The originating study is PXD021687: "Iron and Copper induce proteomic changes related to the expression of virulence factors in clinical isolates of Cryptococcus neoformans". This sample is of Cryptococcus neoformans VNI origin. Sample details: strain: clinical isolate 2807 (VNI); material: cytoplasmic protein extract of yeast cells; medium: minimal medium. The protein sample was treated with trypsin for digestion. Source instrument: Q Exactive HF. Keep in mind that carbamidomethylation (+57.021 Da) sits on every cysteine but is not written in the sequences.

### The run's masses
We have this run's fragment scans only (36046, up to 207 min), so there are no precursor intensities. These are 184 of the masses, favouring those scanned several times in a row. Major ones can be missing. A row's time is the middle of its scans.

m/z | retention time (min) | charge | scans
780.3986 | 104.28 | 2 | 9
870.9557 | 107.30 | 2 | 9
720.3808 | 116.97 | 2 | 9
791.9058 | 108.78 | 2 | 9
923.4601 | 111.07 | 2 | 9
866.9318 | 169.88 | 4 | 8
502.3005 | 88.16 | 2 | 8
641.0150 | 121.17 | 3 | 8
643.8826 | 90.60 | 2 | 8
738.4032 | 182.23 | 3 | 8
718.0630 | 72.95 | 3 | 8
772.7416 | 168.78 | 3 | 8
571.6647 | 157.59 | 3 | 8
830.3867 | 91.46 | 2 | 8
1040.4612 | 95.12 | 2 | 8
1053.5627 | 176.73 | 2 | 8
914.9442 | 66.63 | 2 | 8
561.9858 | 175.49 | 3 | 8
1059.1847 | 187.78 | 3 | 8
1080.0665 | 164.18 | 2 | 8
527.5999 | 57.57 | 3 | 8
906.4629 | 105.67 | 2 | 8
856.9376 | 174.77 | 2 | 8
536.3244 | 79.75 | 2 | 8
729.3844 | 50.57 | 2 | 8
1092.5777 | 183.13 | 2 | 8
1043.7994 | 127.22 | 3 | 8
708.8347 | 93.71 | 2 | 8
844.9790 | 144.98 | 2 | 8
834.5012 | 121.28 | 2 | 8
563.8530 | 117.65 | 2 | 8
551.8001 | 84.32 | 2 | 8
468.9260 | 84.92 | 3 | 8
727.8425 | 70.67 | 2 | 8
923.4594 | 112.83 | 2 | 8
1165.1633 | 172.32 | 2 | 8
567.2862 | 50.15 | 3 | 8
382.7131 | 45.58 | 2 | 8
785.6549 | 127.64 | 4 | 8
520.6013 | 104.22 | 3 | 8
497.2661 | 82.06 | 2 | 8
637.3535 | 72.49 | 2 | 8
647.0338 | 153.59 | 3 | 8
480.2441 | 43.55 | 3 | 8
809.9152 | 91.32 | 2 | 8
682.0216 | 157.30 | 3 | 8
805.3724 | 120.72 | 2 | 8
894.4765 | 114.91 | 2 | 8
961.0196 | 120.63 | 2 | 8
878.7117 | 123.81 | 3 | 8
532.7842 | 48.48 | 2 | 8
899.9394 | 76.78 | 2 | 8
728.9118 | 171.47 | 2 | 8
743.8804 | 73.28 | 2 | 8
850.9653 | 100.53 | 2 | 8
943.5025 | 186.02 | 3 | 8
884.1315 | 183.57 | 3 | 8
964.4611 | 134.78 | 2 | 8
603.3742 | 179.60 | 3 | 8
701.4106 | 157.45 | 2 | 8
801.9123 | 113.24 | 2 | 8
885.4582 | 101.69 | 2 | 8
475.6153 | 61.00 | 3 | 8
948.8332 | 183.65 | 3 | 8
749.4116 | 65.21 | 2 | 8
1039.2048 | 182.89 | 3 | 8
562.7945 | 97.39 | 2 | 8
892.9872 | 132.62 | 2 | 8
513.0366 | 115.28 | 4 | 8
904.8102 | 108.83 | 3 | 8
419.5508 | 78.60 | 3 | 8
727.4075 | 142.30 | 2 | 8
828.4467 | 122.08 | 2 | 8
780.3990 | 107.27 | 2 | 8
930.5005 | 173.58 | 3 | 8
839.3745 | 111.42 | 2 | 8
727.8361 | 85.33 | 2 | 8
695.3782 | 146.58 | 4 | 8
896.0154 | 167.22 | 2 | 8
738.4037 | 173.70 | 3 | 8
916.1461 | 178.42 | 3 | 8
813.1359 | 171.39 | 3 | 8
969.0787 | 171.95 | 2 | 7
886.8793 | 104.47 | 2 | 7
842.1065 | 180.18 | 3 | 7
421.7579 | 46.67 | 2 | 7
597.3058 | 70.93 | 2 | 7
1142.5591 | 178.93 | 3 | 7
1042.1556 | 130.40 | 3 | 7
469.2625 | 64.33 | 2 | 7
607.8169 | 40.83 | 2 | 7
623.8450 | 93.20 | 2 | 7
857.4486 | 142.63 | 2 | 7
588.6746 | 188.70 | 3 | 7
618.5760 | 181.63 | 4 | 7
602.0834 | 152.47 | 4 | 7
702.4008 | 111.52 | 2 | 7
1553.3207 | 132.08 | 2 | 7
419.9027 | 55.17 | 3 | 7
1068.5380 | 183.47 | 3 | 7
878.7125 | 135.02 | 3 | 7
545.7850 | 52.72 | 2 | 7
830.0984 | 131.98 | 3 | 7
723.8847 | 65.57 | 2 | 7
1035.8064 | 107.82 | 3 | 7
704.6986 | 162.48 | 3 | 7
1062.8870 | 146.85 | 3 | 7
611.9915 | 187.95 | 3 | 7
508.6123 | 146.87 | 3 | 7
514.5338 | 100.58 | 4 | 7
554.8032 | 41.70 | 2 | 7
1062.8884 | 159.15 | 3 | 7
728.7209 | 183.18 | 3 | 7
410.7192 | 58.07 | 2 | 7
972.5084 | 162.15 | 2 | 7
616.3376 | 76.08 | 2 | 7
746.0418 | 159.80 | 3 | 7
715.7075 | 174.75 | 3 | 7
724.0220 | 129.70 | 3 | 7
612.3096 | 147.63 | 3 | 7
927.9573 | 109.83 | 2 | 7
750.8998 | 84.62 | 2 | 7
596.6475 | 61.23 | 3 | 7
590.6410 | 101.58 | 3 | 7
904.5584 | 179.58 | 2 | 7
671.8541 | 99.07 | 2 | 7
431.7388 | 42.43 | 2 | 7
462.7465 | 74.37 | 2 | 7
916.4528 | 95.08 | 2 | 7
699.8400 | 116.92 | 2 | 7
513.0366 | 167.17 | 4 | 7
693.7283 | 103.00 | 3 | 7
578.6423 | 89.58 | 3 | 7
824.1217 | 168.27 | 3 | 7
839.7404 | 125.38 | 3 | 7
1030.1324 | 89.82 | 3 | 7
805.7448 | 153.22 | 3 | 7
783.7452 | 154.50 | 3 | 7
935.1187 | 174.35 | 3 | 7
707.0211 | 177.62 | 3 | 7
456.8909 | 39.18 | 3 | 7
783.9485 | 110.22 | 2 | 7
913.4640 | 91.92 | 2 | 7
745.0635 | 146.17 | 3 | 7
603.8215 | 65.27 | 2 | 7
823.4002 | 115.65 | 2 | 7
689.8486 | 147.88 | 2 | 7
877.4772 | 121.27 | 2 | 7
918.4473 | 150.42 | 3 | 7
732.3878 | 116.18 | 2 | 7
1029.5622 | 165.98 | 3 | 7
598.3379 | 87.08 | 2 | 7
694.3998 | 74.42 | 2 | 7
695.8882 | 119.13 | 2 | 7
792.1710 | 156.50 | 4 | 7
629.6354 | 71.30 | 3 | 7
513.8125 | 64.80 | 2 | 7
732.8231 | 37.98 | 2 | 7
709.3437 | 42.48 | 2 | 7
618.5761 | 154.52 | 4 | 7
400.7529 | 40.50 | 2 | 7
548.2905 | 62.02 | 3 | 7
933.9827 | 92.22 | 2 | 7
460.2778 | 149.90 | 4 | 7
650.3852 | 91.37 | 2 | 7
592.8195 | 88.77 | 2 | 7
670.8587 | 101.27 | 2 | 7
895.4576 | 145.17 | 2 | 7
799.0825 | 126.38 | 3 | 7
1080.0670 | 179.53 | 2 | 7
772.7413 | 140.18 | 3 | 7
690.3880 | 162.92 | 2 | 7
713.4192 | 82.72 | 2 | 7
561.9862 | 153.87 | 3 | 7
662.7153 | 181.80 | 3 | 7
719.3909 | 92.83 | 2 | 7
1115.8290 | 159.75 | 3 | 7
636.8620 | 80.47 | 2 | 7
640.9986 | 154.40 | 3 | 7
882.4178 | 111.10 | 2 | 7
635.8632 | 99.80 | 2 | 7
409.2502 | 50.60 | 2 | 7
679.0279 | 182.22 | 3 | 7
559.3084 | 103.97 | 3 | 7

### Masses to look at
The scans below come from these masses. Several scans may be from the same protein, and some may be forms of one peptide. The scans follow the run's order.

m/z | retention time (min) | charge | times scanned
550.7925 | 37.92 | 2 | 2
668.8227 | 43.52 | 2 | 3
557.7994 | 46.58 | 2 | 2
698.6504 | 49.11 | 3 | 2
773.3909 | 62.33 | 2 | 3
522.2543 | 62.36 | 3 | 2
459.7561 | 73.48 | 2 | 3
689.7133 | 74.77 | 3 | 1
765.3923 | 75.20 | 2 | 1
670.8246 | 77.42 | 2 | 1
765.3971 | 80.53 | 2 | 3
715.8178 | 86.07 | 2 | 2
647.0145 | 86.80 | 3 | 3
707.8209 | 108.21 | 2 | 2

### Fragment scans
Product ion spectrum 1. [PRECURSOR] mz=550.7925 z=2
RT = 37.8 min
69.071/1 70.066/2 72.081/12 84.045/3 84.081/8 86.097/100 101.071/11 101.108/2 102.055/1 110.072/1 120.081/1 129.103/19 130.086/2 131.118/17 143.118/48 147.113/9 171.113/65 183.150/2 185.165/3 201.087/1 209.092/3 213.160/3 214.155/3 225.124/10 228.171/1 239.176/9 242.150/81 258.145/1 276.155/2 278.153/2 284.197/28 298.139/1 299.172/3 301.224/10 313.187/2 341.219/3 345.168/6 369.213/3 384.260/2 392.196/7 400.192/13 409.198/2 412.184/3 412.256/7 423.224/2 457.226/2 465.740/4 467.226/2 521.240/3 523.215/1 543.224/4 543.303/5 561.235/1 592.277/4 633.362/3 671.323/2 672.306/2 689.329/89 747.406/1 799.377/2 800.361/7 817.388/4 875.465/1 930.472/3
Peak identities: y1 = 147.11, y2 = 278.15, y3 = 392.20, y4 = 521.24, y5 = 592.28, y6 = 689.33, y6²⁺ = 345.17, y7 = 817.39, y7²⁺ = 409.20, y8 = 930.47, y8²⁺ = 465.74, b2 = 171.11, b3 = 284.20, b4 = 412.26, y1-H2O = 129.10, y1-NH3 = 130.09, y6-H2O = 671.32, y6-NH3 = 672.31, y7-H2O = 799.38, y7-NH3 = 800.36, y7-H2O²⁺ = 400.19, y8-NH3²⁺ = 457.23, a2 = 143.12, a4 = 384.26, internal VI-CO = 185.17, internal AE = 201.09, internal VI = 213.16, internal IQ-CO = 214.16, internal IQ = 242.15, internal PAE = 298.14, internal VIQ = 341.22, internal PAEN = 412.18, internal PAENM = 543.22, immonium P = 70.07, immonium V = 72.08, immonium E-H2O = 84.05, immonium K-NH3 = 84.08, immonium L/I = 86.10, immonium Q = 101.07, immonium K = 101.11, immonium E = 102.06
First choice: AVIQPAENMK (confidence 99%)
Protein: Argonaute (CNAG_04609, J9VW13)

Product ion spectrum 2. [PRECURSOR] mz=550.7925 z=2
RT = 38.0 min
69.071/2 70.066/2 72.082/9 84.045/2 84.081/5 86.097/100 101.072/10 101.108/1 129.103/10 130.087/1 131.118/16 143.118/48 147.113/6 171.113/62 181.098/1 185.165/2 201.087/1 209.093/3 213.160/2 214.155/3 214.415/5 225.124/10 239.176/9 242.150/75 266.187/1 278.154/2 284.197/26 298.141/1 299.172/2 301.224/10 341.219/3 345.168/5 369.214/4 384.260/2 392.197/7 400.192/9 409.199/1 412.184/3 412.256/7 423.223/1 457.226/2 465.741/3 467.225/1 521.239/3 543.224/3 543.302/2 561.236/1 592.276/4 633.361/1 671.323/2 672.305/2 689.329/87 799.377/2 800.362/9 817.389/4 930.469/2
The same precursor as scan 1 and at about the same time. Shared peaks include scan 1's y4, y5, y6, y6²⁺, y7, y7²⁺, y8 and y8²⁺.
Peak identities: y1 = 147.11, y2 = 278.15, y3 = 392.20, y4 = 521.24, y5 = 592.28, y6 = 689.33, y6²⁺ = 345.17, y7 = 817.39, y7²⁺ = 409.20, y8 = 930.47, y8²⁺ = 465.74, b2 = 171.11, b3 = 284.20, b4 = 412.26, y1-H2O = 129.10, y1-NH3 = 130.09, y6-H2O = 671.32, y6-NH3 = 672.31, y7-H2O = 799.38, y7-NH3 = 800.36, y7-H2O²⁺ = 400.19, y8-NH3²⁺ = 457.23, b3-H2O = 266.19, a2 = 143.12, a4 = 384.26, internal VI-CO = 185.17, internal AE = 201.09, internal VI = 213.16, internal IQ-CO = 214.16, internal IQ = 242.15, internal PAE = 298.14, internal VIQ = 341.22, internal PAEN = 412.18, internal PAENM = 543.22, immonium P = 70.07, immonium V = 72.08, immonium E-H2O = 84.05, immonium K-NH3 = 84.08, immonium L/I = 86.10, immonium Q = 101.07, immonium K = 101.11
First choice: AVIQPAENMK (confidence 99%)
Protein: Argonaute (CNAG_04609, J9VW13)

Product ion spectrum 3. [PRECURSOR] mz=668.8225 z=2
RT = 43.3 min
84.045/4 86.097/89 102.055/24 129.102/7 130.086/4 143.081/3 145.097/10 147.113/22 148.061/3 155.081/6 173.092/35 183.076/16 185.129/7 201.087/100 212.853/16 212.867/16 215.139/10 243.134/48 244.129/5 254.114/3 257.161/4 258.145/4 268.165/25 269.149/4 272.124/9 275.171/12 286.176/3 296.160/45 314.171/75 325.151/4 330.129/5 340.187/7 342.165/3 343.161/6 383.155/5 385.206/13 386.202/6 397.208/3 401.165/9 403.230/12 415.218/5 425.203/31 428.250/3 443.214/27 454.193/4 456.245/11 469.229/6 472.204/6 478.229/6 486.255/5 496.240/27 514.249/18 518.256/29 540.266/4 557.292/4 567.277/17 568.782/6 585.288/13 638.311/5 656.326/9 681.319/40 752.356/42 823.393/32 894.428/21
Peak identities: y1 = 147.11, y2 = 275.17, y3 = 403.23, y4 = 518.26, y5 = 681.32, y6 = 752.36, y7 = 823.39, y8 = 894.43, y10²⁺ = 568.78, b2 = 201.09, b3 = 314.17, b4 = 443.21, b5 = 514.25, b6 = 585.29, b7 = 656.33, y1-H2O = 129.10, y1-NH3 = 130.09, y2-H2O = 257.16, y2-NH3 = 258.15, y3-NH3 = 386.20, b2-H2O = 183.08, b3-H2O = 296.16, b4-H2O = 425.20, b5-H2O = 496.24, b6-H2O = 567.28, b7-H2O = 638.31, a1 = 102.06, a2 = 173.09, a3 = 286.18, a4 = 415.22, a5 = 486.26, a6 = 557.29, internal AA = 143.08, internal AL = 185.13, internal LE-CO = 215.14, internal LE = 243.13, internal EAA-H2O = 254.11, internal EAA = 272.12, internal EAAA = 343.16, internal ALEA = 385.21, immonium E-H2O = 84.05, immonium L/I = 86.10
First choice: EALEAAAYDQQK (confidence 99%)
Protein: Argonaute (CNAG_04609, J9VW13)

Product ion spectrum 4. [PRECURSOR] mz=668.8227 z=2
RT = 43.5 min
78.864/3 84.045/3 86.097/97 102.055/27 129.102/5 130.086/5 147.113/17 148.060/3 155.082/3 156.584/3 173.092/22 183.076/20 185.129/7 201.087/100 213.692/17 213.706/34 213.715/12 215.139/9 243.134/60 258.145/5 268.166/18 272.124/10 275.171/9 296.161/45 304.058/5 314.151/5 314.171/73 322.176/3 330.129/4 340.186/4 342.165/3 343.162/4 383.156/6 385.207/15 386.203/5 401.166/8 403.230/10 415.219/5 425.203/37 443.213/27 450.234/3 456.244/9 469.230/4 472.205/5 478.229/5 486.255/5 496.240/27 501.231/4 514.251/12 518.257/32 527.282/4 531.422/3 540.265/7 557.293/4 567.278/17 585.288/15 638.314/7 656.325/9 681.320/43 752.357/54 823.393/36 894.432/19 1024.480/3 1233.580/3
The same precursor as scan 3 and at about the same time. The peaks in common include scan 3's y1, y2, y3, y4, y5, y6, y7 and y8.
Peak identities: y1 = 147.11, y2 = 275.17, y3 = 403.23, y4 = 518.26, y5 = 681.32, y6 = 752.36, y7 = 823.39, y8 = 894.43, b2 = 201.09, b3 = 314.17, b4 = 443.21, b5 = 514.25, b6 = 585.29, b7 = 656.33, y1-H2O = 129.10, y1-NH3 = 130.09, y2-NH3 = 258.15, y3-NH3 = 386.20, y4-NH3 = 501.23, b2-H2O = 183.08, b3-H2O = 296.16, b4-H2O = 425.20, b5-H2O = 496.24, b6-H2O = 567.28, b7-H2O = 638.31, a1 = 102.06, a2 = 173.09, a4 = 415.22, a5 = 486.26, a6 = 557.29, internal AL = 185.13, internal LE-CO = 215.14, internal LE = 243.13, internal EAA = 272.12, internal EAAA = 343.16, internal ALEA = 385.21, immonium E-H2O = 84.05, immonium L/I = 86.10
First choice: EALEAAAYDQQK (confidence 99%)
Protein: Argonaute (CNAG_04609, J9VW13)

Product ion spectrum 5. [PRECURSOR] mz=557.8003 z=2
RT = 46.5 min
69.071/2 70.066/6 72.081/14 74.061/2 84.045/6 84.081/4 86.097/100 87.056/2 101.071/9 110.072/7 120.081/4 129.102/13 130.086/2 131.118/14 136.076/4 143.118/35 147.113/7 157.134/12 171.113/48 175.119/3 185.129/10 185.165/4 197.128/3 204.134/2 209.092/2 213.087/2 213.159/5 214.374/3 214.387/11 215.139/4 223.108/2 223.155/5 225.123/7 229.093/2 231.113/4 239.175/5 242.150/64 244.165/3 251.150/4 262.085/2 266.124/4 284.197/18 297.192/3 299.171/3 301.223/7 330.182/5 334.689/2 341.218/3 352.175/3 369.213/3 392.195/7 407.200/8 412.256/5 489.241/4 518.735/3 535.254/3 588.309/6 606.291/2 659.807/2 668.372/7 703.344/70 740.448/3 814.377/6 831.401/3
Compared with scan 1, this peptide measures about 14.02 Da heavier. The peaks in common include scan 1's b2, b3, b4, y1 and y3. Moved by the same mass, divided by the ion's charge: that scan's y4 to 535.25, y5 to 606.29, y6 to 703.34, y6²⁺ to 352.18, y7 to 831.40.
Peak identities: y1 = 147.11, y3 = 392.20, y4 = 535.25, y5 = 606.29, y6 = 703.34, y6²⁺ = 352.18, y7 = 831.40, b2 = 171.11, b3 = 284.20, b4 = 412.26, y1-H2O = 129.10, y1-NH3 = 130.09, y7-NH3 = 814.38, y7-H2O²⁺ = 407.20, a2 = 143.12, internal VI-CO = 185.17, internal VI = 213.16, internal IQ = 242.15, internal VIQ = 341.22, immonium P = 70.07, immonium V = 72.08, immonium Q-NH3 = 84.05, immonium K-NH3 = 84.08, immonium L/I = 86.10, immonium N = 87.06, immonium Q = 101.07
First choice: AVIQPAE[Methyl]NMK (confidence 90%)
Protein: Argonaute (CNAG_04609, J9VW13)

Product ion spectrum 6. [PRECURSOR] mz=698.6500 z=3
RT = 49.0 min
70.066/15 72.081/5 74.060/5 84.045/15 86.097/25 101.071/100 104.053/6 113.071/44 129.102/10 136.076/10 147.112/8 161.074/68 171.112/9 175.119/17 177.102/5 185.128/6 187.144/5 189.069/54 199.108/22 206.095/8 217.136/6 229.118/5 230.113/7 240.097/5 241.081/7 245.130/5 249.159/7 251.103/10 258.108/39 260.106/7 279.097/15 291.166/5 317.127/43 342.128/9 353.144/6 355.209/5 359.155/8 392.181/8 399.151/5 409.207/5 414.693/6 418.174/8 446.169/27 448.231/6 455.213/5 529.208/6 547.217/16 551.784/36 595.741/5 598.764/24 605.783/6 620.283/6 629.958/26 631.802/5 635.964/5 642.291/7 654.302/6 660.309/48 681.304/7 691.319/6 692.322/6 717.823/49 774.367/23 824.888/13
Peak identities: y1 = 147.11, y1²⁺ = 74.06, y3 = 291.17, y11²⁺ = 551.78, y12²⁺ = 631.80, y14²⁺ = 717.82, y15²⁺ = 774.37, y16²⁺ = 824.89, y18³⁺ = 635.96, b2 = 189.07, b3 = 317.13, b4 = 446.17, b5 = 547.22, y1-H2O = 129.10, b5-H2O = 529.21, b6-H2O = 642.29, a2 = 161.07, a4 = 418.17, internal LD = 229.12, internal QE-CO = 230.11, internal QE-H2O = 240.10, internal QE = 258.11, internal MQ = 260.11, internal QET = 359.16, immonium P = 70.07, immonium E-H2O = 84.05, immonium L/I = 86.10, immonium Q = 101.07, immonium M = 104.05, immonium Y = 136.08
First choice: GMQETLDGCPPRPGYGSSGK (confidence 90%)
Protein: Argonaute (CNAG_04609, J9VW13)

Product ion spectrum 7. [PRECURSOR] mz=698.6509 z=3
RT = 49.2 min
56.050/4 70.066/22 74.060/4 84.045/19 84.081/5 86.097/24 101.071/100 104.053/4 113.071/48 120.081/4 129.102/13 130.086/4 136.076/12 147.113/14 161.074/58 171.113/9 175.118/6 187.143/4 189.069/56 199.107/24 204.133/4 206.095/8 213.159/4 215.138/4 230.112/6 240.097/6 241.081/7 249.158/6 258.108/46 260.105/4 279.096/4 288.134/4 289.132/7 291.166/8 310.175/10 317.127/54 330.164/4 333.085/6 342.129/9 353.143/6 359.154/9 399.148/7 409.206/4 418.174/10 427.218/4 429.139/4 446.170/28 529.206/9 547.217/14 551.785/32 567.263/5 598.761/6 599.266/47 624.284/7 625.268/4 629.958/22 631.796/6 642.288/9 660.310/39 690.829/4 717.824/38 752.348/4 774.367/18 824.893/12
Same precursor as scan 6 and at about the same time. The peaks in common include scan 6's y1, y1²⁺, y3, y11²⁺, y12²⁺, y14²⁺, y15²⁺ and y16²⁺.
Peak identities: y1 = 147.11, y1²⁺ = 74.06, y2 = 204.13, y3 = 291.17, y11²⁺ = 551.79, y12²⁺ = 631.80, y14²⁺ = 717.82, y15²⁺ = 774.37, y16²⁺ = 824.89, b2 = 189.07, b3 = 317.13, b4 = 446.17, b5 = 547.22, y1-H2O = 129.10, y1-NH3 = 130.09, b4-NH3 = 429.14, b5-H2O = 529.21, b6-H2O = 642.29, a2 = 161.07, a3 = 289.13, a4 = 418.17, internal TL-CO = 187.14, internal TL = 215.14, internal QE-CO = 230.11, internal QE-H2O = 240.10, internal QE = 258.11, internal MQ = 260.11, internal TLD = 330.16, internal DGC = 333.09, internal QET = 359.15, immonium P = 70.07, immonium E-H2O = 84.05, immonium K-NH3 = 84.08, immonium L/I = 86.10, immonium Q = 101.07, immonium M = 104.05, immonium Y = 136.08
First choice: GMQETLDGCPPRPGYGSSGK (confidence 99%)
Protein: Argonaute (CNAG_04609, J9VW13)

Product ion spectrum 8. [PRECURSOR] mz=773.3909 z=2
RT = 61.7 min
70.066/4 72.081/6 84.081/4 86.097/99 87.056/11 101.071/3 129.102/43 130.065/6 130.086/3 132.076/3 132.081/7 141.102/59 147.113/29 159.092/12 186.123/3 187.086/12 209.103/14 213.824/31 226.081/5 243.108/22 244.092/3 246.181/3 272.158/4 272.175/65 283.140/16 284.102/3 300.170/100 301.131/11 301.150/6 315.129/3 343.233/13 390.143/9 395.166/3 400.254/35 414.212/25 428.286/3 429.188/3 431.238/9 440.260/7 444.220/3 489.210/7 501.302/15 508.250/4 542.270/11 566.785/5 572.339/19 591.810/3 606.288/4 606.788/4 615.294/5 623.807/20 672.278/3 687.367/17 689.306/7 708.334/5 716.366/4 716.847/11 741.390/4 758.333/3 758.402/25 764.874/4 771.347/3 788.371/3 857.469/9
Peak identities: y1 = 147.11, y2 = 246.18, y3 = 343.23, y4 = 400.25, y5 = 501.30, y6 = 572.34, y7 = 687.37, y8 = 758.40, y9 = 857.47, y11²⁺ = 566.79, y12²⁺ = 623.81, y13²⁺ = 716.85, b2 = 300.17, b3 = 414.21, b4 = 542.27, b5 = 689.31, b6 = 788.37, y1-H2O = 129.10, y1-NH3 = 130.09, y12-CH4SO²⁺ = 591.81, y12-NH3²⁺ = 615.29, y13-NH3²⁺ = 708.33, b5-NH3 = 672.28, b6-NH3 = 771.35, a2 = 272.18, prec-CH4SO²⁺ = 741.39, prec-NH3²⁺ = 764.87, internal NQ = 243.11, internal WN = 301.13, internal NQM[Oxidation] = 390.14, internal WNQ = 429.19, internal NQM[Oxidation]V = 489.21, immonium P = 70.07, immonium V = 72.08, immonium K-NH3 = 84.08, immonium L/I = 86.10, immonium N = 87.06, immonium Q = 101.07, immonium W = 159.09
First choice: IWNQM[Oxidation]VADATGPVK (confidence 99%)
Protein: Argonaute (CNAG_04609, J9VW13)

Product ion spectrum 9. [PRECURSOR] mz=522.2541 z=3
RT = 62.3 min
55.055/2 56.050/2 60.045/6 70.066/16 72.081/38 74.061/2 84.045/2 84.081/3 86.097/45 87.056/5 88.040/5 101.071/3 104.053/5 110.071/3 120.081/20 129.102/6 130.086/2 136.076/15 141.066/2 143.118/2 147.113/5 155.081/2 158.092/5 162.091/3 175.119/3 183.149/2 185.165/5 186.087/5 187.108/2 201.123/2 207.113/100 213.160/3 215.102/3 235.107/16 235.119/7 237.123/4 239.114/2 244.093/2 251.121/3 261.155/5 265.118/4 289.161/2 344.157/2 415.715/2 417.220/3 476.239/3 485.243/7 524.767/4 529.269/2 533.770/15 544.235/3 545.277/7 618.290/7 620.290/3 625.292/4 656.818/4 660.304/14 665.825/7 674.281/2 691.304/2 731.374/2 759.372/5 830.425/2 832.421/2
Peak identities: y1 = 147.11, y1²⁺ = 74.06, y3 = 261.16, y6 = 618.29, y7 = 731.37, y8 = 832.42, y9²⁺ = 485.24, y10²⁺ = 533.77, y12²⁺ = 665.83, b2 = 235.11, y1-H2O = 129.10, y1-NH3 = 130.09, y2-NH3 = 187.11, y9-H2O²⁺ = 476.24, y10-H2O²⁺ = 524.77, y12-H2O²⁺ = 656.82, a1 = 60.05, a2 = 207.11, internal PH = 235.12, internal YT-CO = 237.12, internal HT = 239.11, internal EGG = 244.09, internal YT = 265.12, immonium P = 70.07, immonium E-H2O = 84.05, immonium K-NH3 = 84.08, immonium L/I = 86.10, immonium M = 104.05, immonium H = 110.07, immonium F = 120.08, immonium Y = 136.08
First choice: SFYTPHTLPMEGGK (confidence 99%)
Protein: Argonaute (CNAG_04609, J9VW13)

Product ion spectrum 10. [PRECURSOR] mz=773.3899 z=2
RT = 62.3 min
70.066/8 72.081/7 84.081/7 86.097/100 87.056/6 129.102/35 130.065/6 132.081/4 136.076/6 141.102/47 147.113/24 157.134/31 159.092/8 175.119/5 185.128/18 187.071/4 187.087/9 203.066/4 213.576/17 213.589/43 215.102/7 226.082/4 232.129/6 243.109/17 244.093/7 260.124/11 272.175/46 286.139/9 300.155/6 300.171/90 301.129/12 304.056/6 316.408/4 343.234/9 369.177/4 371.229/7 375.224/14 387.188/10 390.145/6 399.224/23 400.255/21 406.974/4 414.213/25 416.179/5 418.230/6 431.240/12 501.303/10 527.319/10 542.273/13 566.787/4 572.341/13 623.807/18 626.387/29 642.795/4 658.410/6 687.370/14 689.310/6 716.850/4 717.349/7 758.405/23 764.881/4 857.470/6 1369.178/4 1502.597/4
The same precursor as scan 8. The peaks in common include that scan's y5, y6, y7, y8, y9, y11²⁺, y12²⁺ and y13²⁺.
Peak identities: y1 = 147.11, y3 = 343.23, y4 = 400.26, y5 = 501.30, y6 = 572.34, y7 = 687.37, y8 = 758.41, y9 = 857.47, y11²⁺ = 566.79, y12²⁺ = 623.81, y13²⁺ = 716.85, b2 = 300.17, b3 = 414.21, b4 = 542.27, b5 = 689.31, y1-H2O = 129.10, a2 = 272.18, prec-NH3²⁺ = 764.88, internal AD = 187.07, internal NQ = 243.11, internal VAD = 286.14, internal WN = 301.13, internal NQM[Oxidation] = 390.15, immonium P = 70.07, immonium V = 72.08, immonium K-NH3 = 84.08, immonium L/I = 86.10, immonium N = 87.06, immonium W = 159.09
First choice: IWNQM[Oxidation]VADATGPVK (confidence 99%)
Protein: Argonaute (CNAG_04609, J9VW13)

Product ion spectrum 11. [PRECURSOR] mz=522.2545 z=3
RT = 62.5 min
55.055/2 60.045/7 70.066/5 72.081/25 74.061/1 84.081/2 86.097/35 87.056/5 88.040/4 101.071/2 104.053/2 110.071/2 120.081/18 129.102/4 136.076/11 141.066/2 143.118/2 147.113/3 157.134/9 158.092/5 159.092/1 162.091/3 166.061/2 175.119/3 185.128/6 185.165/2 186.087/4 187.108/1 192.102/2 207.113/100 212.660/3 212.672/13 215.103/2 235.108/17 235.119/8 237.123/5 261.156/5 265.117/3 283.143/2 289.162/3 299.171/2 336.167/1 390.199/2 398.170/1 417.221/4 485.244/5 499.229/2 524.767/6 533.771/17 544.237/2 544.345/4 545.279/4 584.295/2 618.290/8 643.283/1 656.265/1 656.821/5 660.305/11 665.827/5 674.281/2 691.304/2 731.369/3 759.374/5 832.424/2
The same precursor as scan 9 and at about the same time. The peaks in common include that scan's y1²⁺, y3, y6, y7, y8, y9²⁺, y10²⁺ and y12²⁺.
Peak identities: y1 = 147.11, y1²⁺ = 74.06, y3 = 261.16, y4 = 390.20, y6 = 618.29, y7 = 731.37, y8 = 832.42, y9²⁺ = 485.24, y10²⁺ = 533.77, y11²⁺ = 584.30, y12²⁺ = 665.83, b2 = 235.11, b3 = 398.17, y1-H2O = 129.10, y2-NH3 = 187.11, y10-H2O²⁺ = 524.77, y12-H2O²⁺ = 656.82, a1 = 60.05, a2 = 207.11, internal PH = 235.12, internal YT-CO = 237.12, internal YT = 265.12, internal TPH = 336.17, internal YTPH = 499.23, immonium P = 70.07, immonium K-NH3 = 84.08, immonium L/I = 86.10, immonium M = 104.05, immonium H = 110.07, immonium F = 120.08, immonium Y = 136.08
First choice: SFYTPHTLPMEGGK (confidence 99%)
Protein: Argonaute (CNAG_04609, J9VW13)

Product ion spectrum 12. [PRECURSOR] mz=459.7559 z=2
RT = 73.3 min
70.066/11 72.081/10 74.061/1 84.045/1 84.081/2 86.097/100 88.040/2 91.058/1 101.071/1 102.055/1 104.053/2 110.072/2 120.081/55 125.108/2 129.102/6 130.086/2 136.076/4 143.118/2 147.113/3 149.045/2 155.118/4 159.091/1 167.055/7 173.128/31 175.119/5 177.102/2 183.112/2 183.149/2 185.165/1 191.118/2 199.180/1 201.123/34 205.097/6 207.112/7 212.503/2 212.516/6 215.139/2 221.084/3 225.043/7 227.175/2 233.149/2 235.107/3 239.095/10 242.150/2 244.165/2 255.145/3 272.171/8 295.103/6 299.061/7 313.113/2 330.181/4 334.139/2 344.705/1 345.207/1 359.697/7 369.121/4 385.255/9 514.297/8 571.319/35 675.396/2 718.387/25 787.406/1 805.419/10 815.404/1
Peak identities: y1 = 175.12, y2 = 272.17, y3 = 385.26, y4 = 514.30, y5 = 571.32, y6 = 718.39, y6²⁺ = 359.70, y7 = 805.42, b2 = 201.12, y2-NH3 = 255.15, y7-H2O = 787.41, b2-H2O = 183.11, b3-H2O = 330.18, a2 = 173.13, internal FG-CO = 177.10, internal FG = 205.10, internal SF-CO = 207.11, internal SF = 235.11, internal FGE = 334.14, immonium P = 70.07, immonium E-H2O = 84.05, immonium L/I = 86.10, immonium E = 102.06, immonium F = 120.08
First choice: LSFGELPR (confidence 99%)
Protein: Argonaute (CNAG_04609, J9VW13)

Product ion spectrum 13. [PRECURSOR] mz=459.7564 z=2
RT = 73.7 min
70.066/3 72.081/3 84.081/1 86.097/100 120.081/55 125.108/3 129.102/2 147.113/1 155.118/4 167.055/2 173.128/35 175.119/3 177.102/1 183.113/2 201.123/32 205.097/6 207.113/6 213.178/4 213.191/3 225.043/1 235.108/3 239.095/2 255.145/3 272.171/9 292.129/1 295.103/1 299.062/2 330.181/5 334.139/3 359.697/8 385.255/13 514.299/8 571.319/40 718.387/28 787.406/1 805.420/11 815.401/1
The same precursor as scan 12 and at about the same time. Recurring here: that scan's y1, y2, y3, y4, y5, y6, y6²⁺ and y7.
Peak identities: y1 = 175.12, y2 = 272.17, y3 = 385.26, y4 = 514.30, y5 = 571.32, y6 = 718.39, y6²⁺ = 359.70, y7 = 805.42, b2 = 201.12, y2-NH3 = 255.15, y7-H2O = 787.41, b2-H2O = 183.11, b3-H2O = 330.18, a2 = 173.13, internal FG-CO = 177.10, internal FG = 205.10, internal SF-CO = 207.11, internal SF = 235.11, internal SFG = 292.13, internal FGE = 334.14, immonium P = 70.07, immonium L/I = 86.10, immonium F = 120.08
First choice: LSFGELPR (confidence 99%)
Protein: Argonaute (CNAG_04609, J9VW13)

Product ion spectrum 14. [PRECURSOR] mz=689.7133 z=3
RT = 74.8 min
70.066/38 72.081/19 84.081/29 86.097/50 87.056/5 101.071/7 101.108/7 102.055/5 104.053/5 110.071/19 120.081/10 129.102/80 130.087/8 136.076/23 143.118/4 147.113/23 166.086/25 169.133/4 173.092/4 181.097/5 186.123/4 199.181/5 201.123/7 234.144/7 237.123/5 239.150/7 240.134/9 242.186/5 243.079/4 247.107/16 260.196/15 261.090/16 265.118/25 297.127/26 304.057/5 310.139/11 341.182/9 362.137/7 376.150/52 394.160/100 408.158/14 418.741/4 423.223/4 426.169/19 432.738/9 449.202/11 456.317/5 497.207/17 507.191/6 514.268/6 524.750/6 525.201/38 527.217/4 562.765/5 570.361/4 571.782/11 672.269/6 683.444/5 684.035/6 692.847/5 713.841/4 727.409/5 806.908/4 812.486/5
Peak identities: y1 = 147.11, y2 = 260.20, y4 = 456.32, y5 = 570.36, y6 = 683.44, y7 = 812.49, b7 = 727.41, b8²⁺ = 432.74, b9²⁺ = 514.27, b10²⁺ = 571.78, b12²⁺ = 692.85, y1-H2O = 129.10, y1-NH3 = 130.09, y2-H2O = 242.19, b2-H2O = 239.15, b2-NH3 = 240.13, b2-H2O²⁺ = 120.08, a1 = 101.11, prec-NH3³⁺ = 684.04, immonium P = 70.07, immonium V = 72.08, immonium K-NH3 = 84.08, immonium L/I = 86.10, immonium N = 87.06, immonium Q = 101.07, immonium E = 102.06, immonium H = 110.07, immonium Y = 136.08
First choice: KQGLSVNHYDIEINPVIK (confidence 99%)
Protein: Argonaute (CNAG_04609, J9VW13)

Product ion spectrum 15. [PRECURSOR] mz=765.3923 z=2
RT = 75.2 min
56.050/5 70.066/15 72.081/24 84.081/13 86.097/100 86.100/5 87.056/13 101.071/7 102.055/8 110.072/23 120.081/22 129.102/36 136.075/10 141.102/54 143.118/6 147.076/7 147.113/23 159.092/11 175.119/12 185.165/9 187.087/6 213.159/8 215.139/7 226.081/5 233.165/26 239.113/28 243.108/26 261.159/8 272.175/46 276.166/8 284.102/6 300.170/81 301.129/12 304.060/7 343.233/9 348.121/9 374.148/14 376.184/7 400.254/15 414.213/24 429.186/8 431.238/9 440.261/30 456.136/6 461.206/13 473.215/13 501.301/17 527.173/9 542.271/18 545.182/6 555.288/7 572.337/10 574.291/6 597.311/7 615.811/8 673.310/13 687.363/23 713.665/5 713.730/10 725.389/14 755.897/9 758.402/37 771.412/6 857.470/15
Against scan 10, the neutral mass is about 16.00 Da lighter. Shared peaks include scan 10's y1, y3, y4, y5, y6, y7, y8 and y9. Shifted by that mass, divided by the ion's charge: scan 10's b5 to 673.31, y12²⁺ to 615.81.
Peak identities: y1 = 147.11, y3 = 343.23, y4 = 400.25, y5 = 501.30, y6 = 572.34, y7 = 687.36, y8 = 758.40, y9 = 857.47, y12²⁺ = 615.81, b2 = 300.17, b3 = 414.21, b4 = 542.27, b5 = 673.31, y1-H2O = 129.10, a2 = 272.18, internal NQ = 243.11, internal WN = 301.13, internal NQM = 374.15, internal WNQ = 429.19, internal NQMV = 473.22, immonium P = 70.07, immonium V = 72.08, immonium K-NH3 = 84.08, immonium L/I = 86.10, immonium N = 87.06, immonium Q = 101.07, immonium W = 159.09
First choice: IWNQMVADATGPVK (confidence 99%)
Protein: Argonaute (CNAG_04609, J9VW13)
Likely also present: EDNDAMMGLDPAPR/2 at m/z 766.33, with y1 = 175.12, y4 = 440.26, b5 = 545.18, y5 = 555.29, y7 = 725.39

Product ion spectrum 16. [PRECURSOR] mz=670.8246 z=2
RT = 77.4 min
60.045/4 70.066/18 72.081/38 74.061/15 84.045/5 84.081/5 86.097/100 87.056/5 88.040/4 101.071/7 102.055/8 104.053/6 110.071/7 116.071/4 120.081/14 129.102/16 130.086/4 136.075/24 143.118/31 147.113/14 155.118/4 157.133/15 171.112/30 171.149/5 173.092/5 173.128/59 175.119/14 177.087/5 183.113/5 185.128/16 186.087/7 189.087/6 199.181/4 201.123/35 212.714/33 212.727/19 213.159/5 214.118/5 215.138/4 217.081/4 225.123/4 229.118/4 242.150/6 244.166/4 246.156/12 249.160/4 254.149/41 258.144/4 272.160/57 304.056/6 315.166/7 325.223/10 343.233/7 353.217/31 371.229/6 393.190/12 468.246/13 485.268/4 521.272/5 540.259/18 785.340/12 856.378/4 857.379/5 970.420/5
Peak identities: y1 = 175.12, y2 = 246.16, y3 = 393.19, y4 = 540.26, y6 = 785.34, y7 = 856.38, y8 = 970.42, b2 = 171.11, b3 = 272.16, b4 = 371.23, b5 = 485.27, b3-H2O = 254.15, b4-H2O = 353.22, b5-NH3 = 468.25, a2 = 143.12, a3 = 244.17, a4 = 343.23, internal TV-CO = 173.13, internal TV-H2O = 183.11, internal NA = 186.09, internal TV = 201.12, internal VN = 214.12, internal IT = 215.14, internal TVN = 315.17, immonium V = 72.08, immonium T = 74.06, immonium L/I = 86.10, immonium N = 87.06, immonium M = 104.05, immonium F = 120.08
First choice: GITVNANMFM[Oxidation]AR (confidence 99%)
Protein: Argonaute (CNAG_04609, J9VW13)

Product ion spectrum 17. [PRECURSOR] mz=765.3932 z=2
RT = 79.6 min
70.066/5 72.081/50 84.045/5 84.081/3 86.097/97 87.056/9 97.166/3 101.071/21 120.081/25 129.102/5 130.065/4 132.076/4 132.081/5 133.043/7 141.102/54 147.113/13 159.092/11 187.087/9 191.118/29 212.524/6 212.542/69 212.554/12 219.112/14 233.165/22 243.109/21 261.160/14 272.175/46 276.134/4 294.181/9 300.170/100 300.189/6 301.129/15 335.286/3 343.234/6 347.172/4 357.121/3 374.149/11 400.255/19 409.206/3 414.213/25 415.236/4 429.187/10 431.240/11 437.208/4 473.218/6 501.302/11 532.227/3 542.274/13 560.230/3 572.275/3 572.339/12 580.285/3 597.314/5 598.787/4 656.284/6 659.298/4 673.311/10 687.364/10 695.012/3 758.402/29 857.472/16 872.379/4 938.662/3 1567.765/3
The same precursor as scan 15, but 4 min later. Recurring here: that scan's y1, y3, y4, y5, y6, y7, y8 and y9.
Peak identities: y1 = 147.11, y3 = 343.23, y4 = 400.26, y5 = 501.30, y6 = 572.34, y7 = 687.36, y8 = 758.40, y9 = 857.47, b2 = 300.17, b3 = 414.21, b4 = 542.27, b5 = 673.31, y1-H2O = 129.10, b5-NH3 = 656.28, a2 = 272.18, internal NQ = 243.11, internal WN = 301.13, internal NQM = 374.15, internal WNQ = 429.19, internal NQMV = 473.22, internal WNQM = 560.23, immonium P = 70.07, immonium V = 72.08, immonium Q-NH3 = 84.05, immonium K-NH3 = 84.08, immonium L/I = 86.10, immonium N = 87.06, immonium Q = 101.07, immonium W = 159.09
First choice: IWNQMVADATGPVK (confidence 99%)
Protein: Argonaute (CNAG_04609, J9VW13)

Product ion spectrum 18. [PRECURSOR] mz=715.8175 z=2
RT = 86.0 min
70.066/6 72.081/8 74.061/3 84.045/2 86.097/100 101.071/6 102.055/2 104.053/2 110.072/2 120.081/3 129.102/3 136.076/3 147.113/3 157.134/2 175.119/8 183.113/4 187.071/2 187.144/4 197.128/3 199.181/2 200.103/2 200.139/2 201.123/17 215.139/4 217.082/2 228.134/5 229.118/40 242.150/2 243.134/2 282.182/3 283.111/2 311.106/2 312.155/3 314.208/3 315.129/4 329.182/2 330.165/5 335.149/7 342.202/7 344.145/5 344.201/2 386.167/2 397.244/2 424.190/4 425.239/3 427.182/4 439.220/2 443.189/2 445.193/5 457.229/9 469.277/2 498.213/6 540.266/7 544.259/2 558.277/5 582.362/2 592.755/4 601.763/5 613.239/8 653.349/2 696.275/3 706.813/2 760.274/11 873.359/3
Peak identities: y1 = 175.12, y2 = 335.15, y3 = 498.21, y4 = 613.24, y5 = 760.27, y6 = 873.36, y9²⁺ = 601.76, b2 = 229.12, b3 = 342.20, b4 = 457.23, b5 = 558.28, y5-CH4SO = 696.28, y9-H2O²⁺ = 592.76, b4-H2O = 439.22, b5-H2O = 540.27, b6-H2O = 653.35, a2 = 201.12, a3 = 314.21, prec-H2O²⁺ = 706.81, internal TI-CO = 187.14, internal TI-H2O = 197.13, internal TI = 215.14, internal DT = 217.08, internal LDT-H2O = 312.16, internal LDT = 330.17, internal DLD = 344.15, internal DLDT = 445.19, immonium T = 74.06, immonium L/I = 86.10, immonium M = 104.05, immonium Y = 136.08
First choice: IDLDTIM[Oxidation]DYCR (confidence 99%)
Protein: Argonaute (CNAG_04609, J9VW13)

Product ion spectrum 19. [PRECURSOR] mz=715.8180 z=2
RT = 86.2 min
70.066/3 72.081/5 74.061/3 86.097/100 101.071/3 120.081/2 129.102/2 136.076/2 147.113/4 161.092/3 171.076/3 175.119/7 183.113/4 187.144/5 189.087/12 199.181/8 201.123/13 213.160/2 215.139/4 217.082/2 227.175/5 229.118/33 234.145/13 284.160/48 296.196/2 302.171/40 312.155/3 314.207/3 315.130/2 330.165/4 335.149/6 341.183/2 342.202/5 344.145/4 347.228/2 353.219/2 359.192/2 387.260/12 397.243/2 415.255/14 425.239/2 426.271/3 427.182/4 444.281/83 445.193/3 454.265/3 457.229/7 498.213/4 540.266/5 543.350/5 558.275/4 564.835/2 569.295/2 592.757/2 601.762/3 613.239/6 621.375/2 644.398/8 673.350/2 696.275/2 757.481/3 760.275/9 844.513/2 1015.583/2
The same precursor as scan 18 and at about the same time. Shared peaks include scan 18's b4, b5, y1, y2, y3, y4, y5 and y9²⁺.
Peak identities: y1 = 175.12, y2 = 335.15, y3 = 498.21, y4 = 613.24, y5 = 760.28, y9²⁺ = 601.76, b2 = 229.12, b3 = 342.20, b4 = 457.23, b5 = 558.28, y5-CH4SO = 696.28, y9-H2O²⁺ = 592.76, b5-H2O = 540.27, a2 = 201.12, a3 = 314.21, internal LDT-H2O = 312.16, internal LDT = 330.17, internal DLD = 344.15, internal DLDT = 445.19, immonium T = 74.06, immonium L/I = 86.10, immonium Y = 136.08
First choice: IDLDTIM[Oxidation]DYCR (confidence 99%)
Protein: Argonaute (CNAG_04609, J9VW13)
Likely also present: TSLIGNSITVPISK/2 at m/z 715.42, with y1 = 147.11, b2 = 189.09, y2 = 234.15, b3 = 302.17, y3 = 347.23, b4 = 415.26, y4 = 444.28, y5 = 543.35, y6 = 644.40, b7 = 673.35, y7 = 757.48, y8 = 844.51, y10 = 1015.58

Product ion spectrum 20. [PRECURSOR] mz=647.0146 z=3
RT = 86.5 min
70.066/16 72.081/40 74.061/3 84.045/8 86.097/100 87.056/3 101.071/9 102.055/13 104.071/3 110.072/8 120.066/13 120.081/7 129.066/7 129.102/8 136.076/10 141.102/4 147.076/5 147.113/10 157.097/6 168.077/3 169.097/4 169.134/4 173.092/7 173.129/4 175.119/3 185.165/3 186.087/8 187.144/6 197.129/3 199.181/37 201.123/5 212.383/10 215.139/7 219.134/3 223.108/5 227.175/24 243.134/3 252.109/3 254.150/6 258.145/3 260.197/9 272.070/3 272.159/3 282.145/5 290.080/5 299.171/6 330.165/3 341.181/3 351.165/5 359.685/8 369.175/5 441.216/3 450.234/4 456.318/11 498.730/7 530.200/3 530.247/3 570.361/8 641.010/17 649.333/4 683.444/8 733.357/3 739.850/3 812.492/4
Against scan 14, the neutral mass is about 128.10 Da lighter. Recurring here: that scan's y1, y2, y4, y5, y6 and y7.
Peak identities: y1 = 147.11, y1²⁺ = 74.06, y2 = 260.20, y4 = 456.32, y5 = 570.36, y6 = 683.44, y7 = 812.49, b2 = 186.09, b3 = 299.17, y1-H2O = 129.10, b2-H2O = 168.08, b3-NH3 = 282.15, b4-NH3 = 369.18, b7-H2O²⁺ = 359.69, b8-H2O²⁺ = 441.22, b9-H2O²⁺ = 498.73, b13-H2O²⁺ = 733.36, a1 = 101.07, prec-H2O³⁺ = 641.01, internal PV-CO = 169.13, internal LS-CO = 173.13, internal PV = 197.13, internal LS = 201.12, internal IE-CO = 215.14, internal IE = 243.13, internal NH = 252.11, internal GLS = 258.15, internal NHYD = 530.20, immonium P = 70.07, immonium V = 72.08, immonium E-H2O = 84.05, immonium L/I = 86.10, immonium N = 87.06, immonium E = 102.06, immonium H = 110.07, immonium Y = 136.08
First choice: QGLSVNHYDIEINPVIK (confidence 99%)
Protein: Argonaute (CNAG_04609, J9VW13)

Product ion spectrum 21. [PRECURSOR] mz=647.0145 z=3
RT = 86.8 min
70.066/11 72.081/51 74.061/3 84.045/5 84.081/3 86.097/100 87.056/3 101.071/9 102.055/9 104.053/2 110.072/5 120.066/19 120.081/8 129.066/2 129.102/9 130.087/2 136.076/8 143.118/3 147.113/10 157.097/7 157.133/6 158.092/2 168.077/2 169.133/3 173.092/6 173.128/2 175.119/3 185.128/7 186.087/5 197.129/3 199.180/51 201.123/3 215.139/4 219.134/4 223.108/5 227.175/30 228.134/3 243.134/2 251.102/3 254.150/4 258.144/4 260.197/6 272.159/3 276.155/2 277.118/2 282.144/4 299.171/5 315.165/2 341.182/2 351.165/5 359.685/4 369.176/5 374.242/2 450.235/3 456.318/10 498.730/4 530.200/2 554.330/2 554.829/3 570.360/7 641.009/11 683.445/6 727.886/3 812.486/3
The same precursor as scan 20 and at about the same time. Shared peaks include that scan's b3, y1, y1²⁺, y2, y4, y5, y6 and y7.
Peak identities: y1 = 147.11, y1²⁺ = 74.06, y2 = 260.20, y4 = 456.32, y5 = 570.36, y6 = 683.45, y7 = 812.49, y12²⁺ = 727.89, b2 = 186.09, b3 = 299.17, y1-H2O = 129.10, y1-NH3 = 130.09, b2-H2O = 168.08, b3-NH3 = 282.14, b4-NH3 = 369.18, b7-H2O²⁺ = 359.69, b9-H2O²⁺ = 498.73, a1 = 101.07, a2 = 158.09, prec-H2O³⁺ = 641.01, internal PV-CO = 169.13, internal LS-CO = 173.13, internal PV = 197.13, internal LS = 201.12, internal IE-CO = 215.14, internal IN = 228.13, internal IE = 243.13, internal GLS = 258.14, internal NHYD = 530.20, immonium P = 70.07, immonium V = 72.08, immonium E-H2O = 84.05, immonium K-NH3 = 84.08, immonium L/I = 86.10, immonium N = 87.06, immonium E = 102.06, immonium H = 110.07, immonium Y = 136.08
First choice: QGLSVNHYDIEINPVIK (confidence 99%)
Protein: Argonaute (CNAG_04609, J9VW13)

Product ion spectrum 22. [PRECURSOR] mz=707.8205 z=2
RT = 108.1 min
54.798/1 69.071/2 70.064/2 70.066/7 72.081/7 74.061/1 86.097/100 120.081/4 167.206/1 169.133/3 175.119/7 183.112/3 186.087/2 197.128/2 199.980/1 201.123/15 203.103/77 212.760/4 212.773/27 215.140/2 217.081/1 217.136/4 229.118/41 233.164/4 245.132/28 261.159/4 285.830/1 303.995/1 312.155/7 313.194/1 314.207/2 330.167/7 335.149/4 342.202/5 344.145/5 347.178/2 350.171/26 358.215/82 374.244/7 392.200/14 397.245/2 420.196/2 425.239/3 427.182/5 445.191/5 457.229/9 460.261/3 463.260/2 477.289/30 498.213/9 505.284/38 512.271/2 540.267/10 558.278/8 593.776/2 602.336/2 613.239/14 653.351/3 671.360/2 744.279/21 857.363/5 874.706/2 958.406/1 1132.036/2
Relative to scan 18, this peptide measures about 15.99 Da lighter. The peaks in common include that scan's b2, b3, b4, b5, y1, y2, y3 and y4. Shifted by that mass: scan 18's y5 to 744.28, y6 to 857.36.
Peak identities: y1 = 175.12, y2 = 335.15, y3 = 498.21, y4 = 613.24, y5 = 744.28, y6 = 857.36, y7 = 958.41, b2 = 229.12, b3 = 342.20, b4 = 457.23, b5 = 558.28, b6 = 671.36, b5-H2O = 540.27, b6-H2O = 653.35, a2 = 201.12, a3 = 314.21, internal LDT-H2O = 312.16, internal LDT = 330.17, internal DLD = 344.15, internal DLDT = 445.19, immonium T = 74.06, immonium L/I = 86.10
First choice: IDLDTIMDYCR (confidence 99%)
Protein: Argonaute (CNAG_04609, J9VW13)

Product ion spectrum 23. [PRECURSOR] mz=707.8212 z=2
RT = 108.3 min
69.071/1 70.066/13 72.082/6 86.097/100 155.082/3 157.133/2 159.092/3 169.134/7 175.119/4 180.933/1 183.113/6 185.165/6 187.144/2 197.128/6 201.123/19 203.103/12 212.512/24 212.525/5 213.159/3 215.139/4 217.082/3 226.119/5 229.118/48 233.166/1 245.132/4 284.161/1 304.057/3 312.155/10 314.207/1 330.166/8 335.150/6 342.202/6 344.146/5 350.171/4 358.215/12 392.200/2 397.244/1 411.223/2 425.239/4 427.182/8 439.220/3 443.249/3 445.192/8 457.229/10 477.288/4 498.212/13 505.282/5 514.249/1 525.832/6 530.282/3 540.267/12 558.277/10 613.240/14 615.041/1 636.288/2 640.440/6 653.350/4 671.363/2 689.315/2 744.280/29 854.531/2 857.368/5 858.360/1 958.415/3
Same precursor as scan 22 and at about the same time. Shared peaks include that scan's b6, y1, y2, y3, y4, y5, y6 and y7.
Peak identities: y1 = 175.12, y2 = 335.15, y3 = 498.21, y4 = 613.24, y5 = 744.28, y6 = 857.37, y7 = 958.42, b2 = 229.12, b3 = 342.20, b4 = 457.23, b5 = 558.28, b6 = 671.36, b4-H2O = 439.22, b5-H2O = 540.27, b6-H2O = 653.35, a2 = 201.12, a3 = 314.21, a5 = 530.28, internal TI-CO = 187.14, internal TI-H2O = 197.13, internal TI = 215.14, internal DT = 217.08, internal IM = 245.13, internal LDT-H2O = 312.16, internal LDT = 330.17, internal DLD = 344.15, internal LDTI = 443.25, internal DLDT = 445.19, immonium L/I = 86.10
First choice: IDLDTIMDYCR (confidence 99%)
Protein: Argonaute (CNAG_04609, J9VW13)

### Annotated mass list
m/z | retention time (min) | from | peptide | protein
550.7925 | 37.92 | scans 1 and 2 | AVIQPAENMK | Argonaute (J9VW13)
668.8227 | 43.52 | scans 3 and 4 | EALEAAAYDQQK | Argonaute (J9VW13)
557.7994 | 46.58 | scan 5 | AVIQPAE[Methyl]NMK | Argonaute (J9VW13)
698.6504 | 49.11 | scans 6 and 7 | GMQETLDGCPPRPGYGSSGK | Argonaute (J9VW13)
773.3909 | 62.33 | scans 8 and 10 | IWNQM[Oxidation]VADATGPVK | Argonaute (J9VW13)
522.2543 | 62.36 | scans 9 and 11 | SFYTPHTLPMEGGK | Argonaute (J9VW13)
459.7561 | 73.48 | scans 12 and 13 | LSFGELPR | Argonaute (J9VW13)
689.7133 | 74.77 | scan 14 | KQGLSVNHYDIEINPVIK | Argonaute (J9VW13)
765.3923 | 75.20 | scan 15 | IWNQMVADATGPVK | Argonaute (J9VW13)
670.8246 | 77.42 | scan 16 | GITVNANMFM[Oxidation]AR | Argonaute (J9VW13)
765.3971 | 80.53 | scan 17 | IWNQMVADATGPVK | Argonaute (J9VW13)
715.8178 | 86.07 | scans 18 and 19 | IDLDTIM[Oxidation]DYCR | Argonaute (J9VW13)
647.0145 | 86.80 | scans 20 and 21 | QGLSVNHYDIEINPVIK | Argonaute (J9VW13)
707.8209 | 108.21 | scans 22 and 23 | IDLDTIMDYCR | Argonaute (J9VW13)

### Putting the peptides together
- Scans 1, 2, 3, 4, 5, 6, 7, 8, 9, 10, 11, 12, 13, 14, 15, 16, 17, 18, 19, 20, 21, 22 and 23: 10 peptides of Argonaute (CNAG_04609, J9VW13). These scans cover residues 18-57, 60-77, 91-130 and 153-173 of its 927 residues.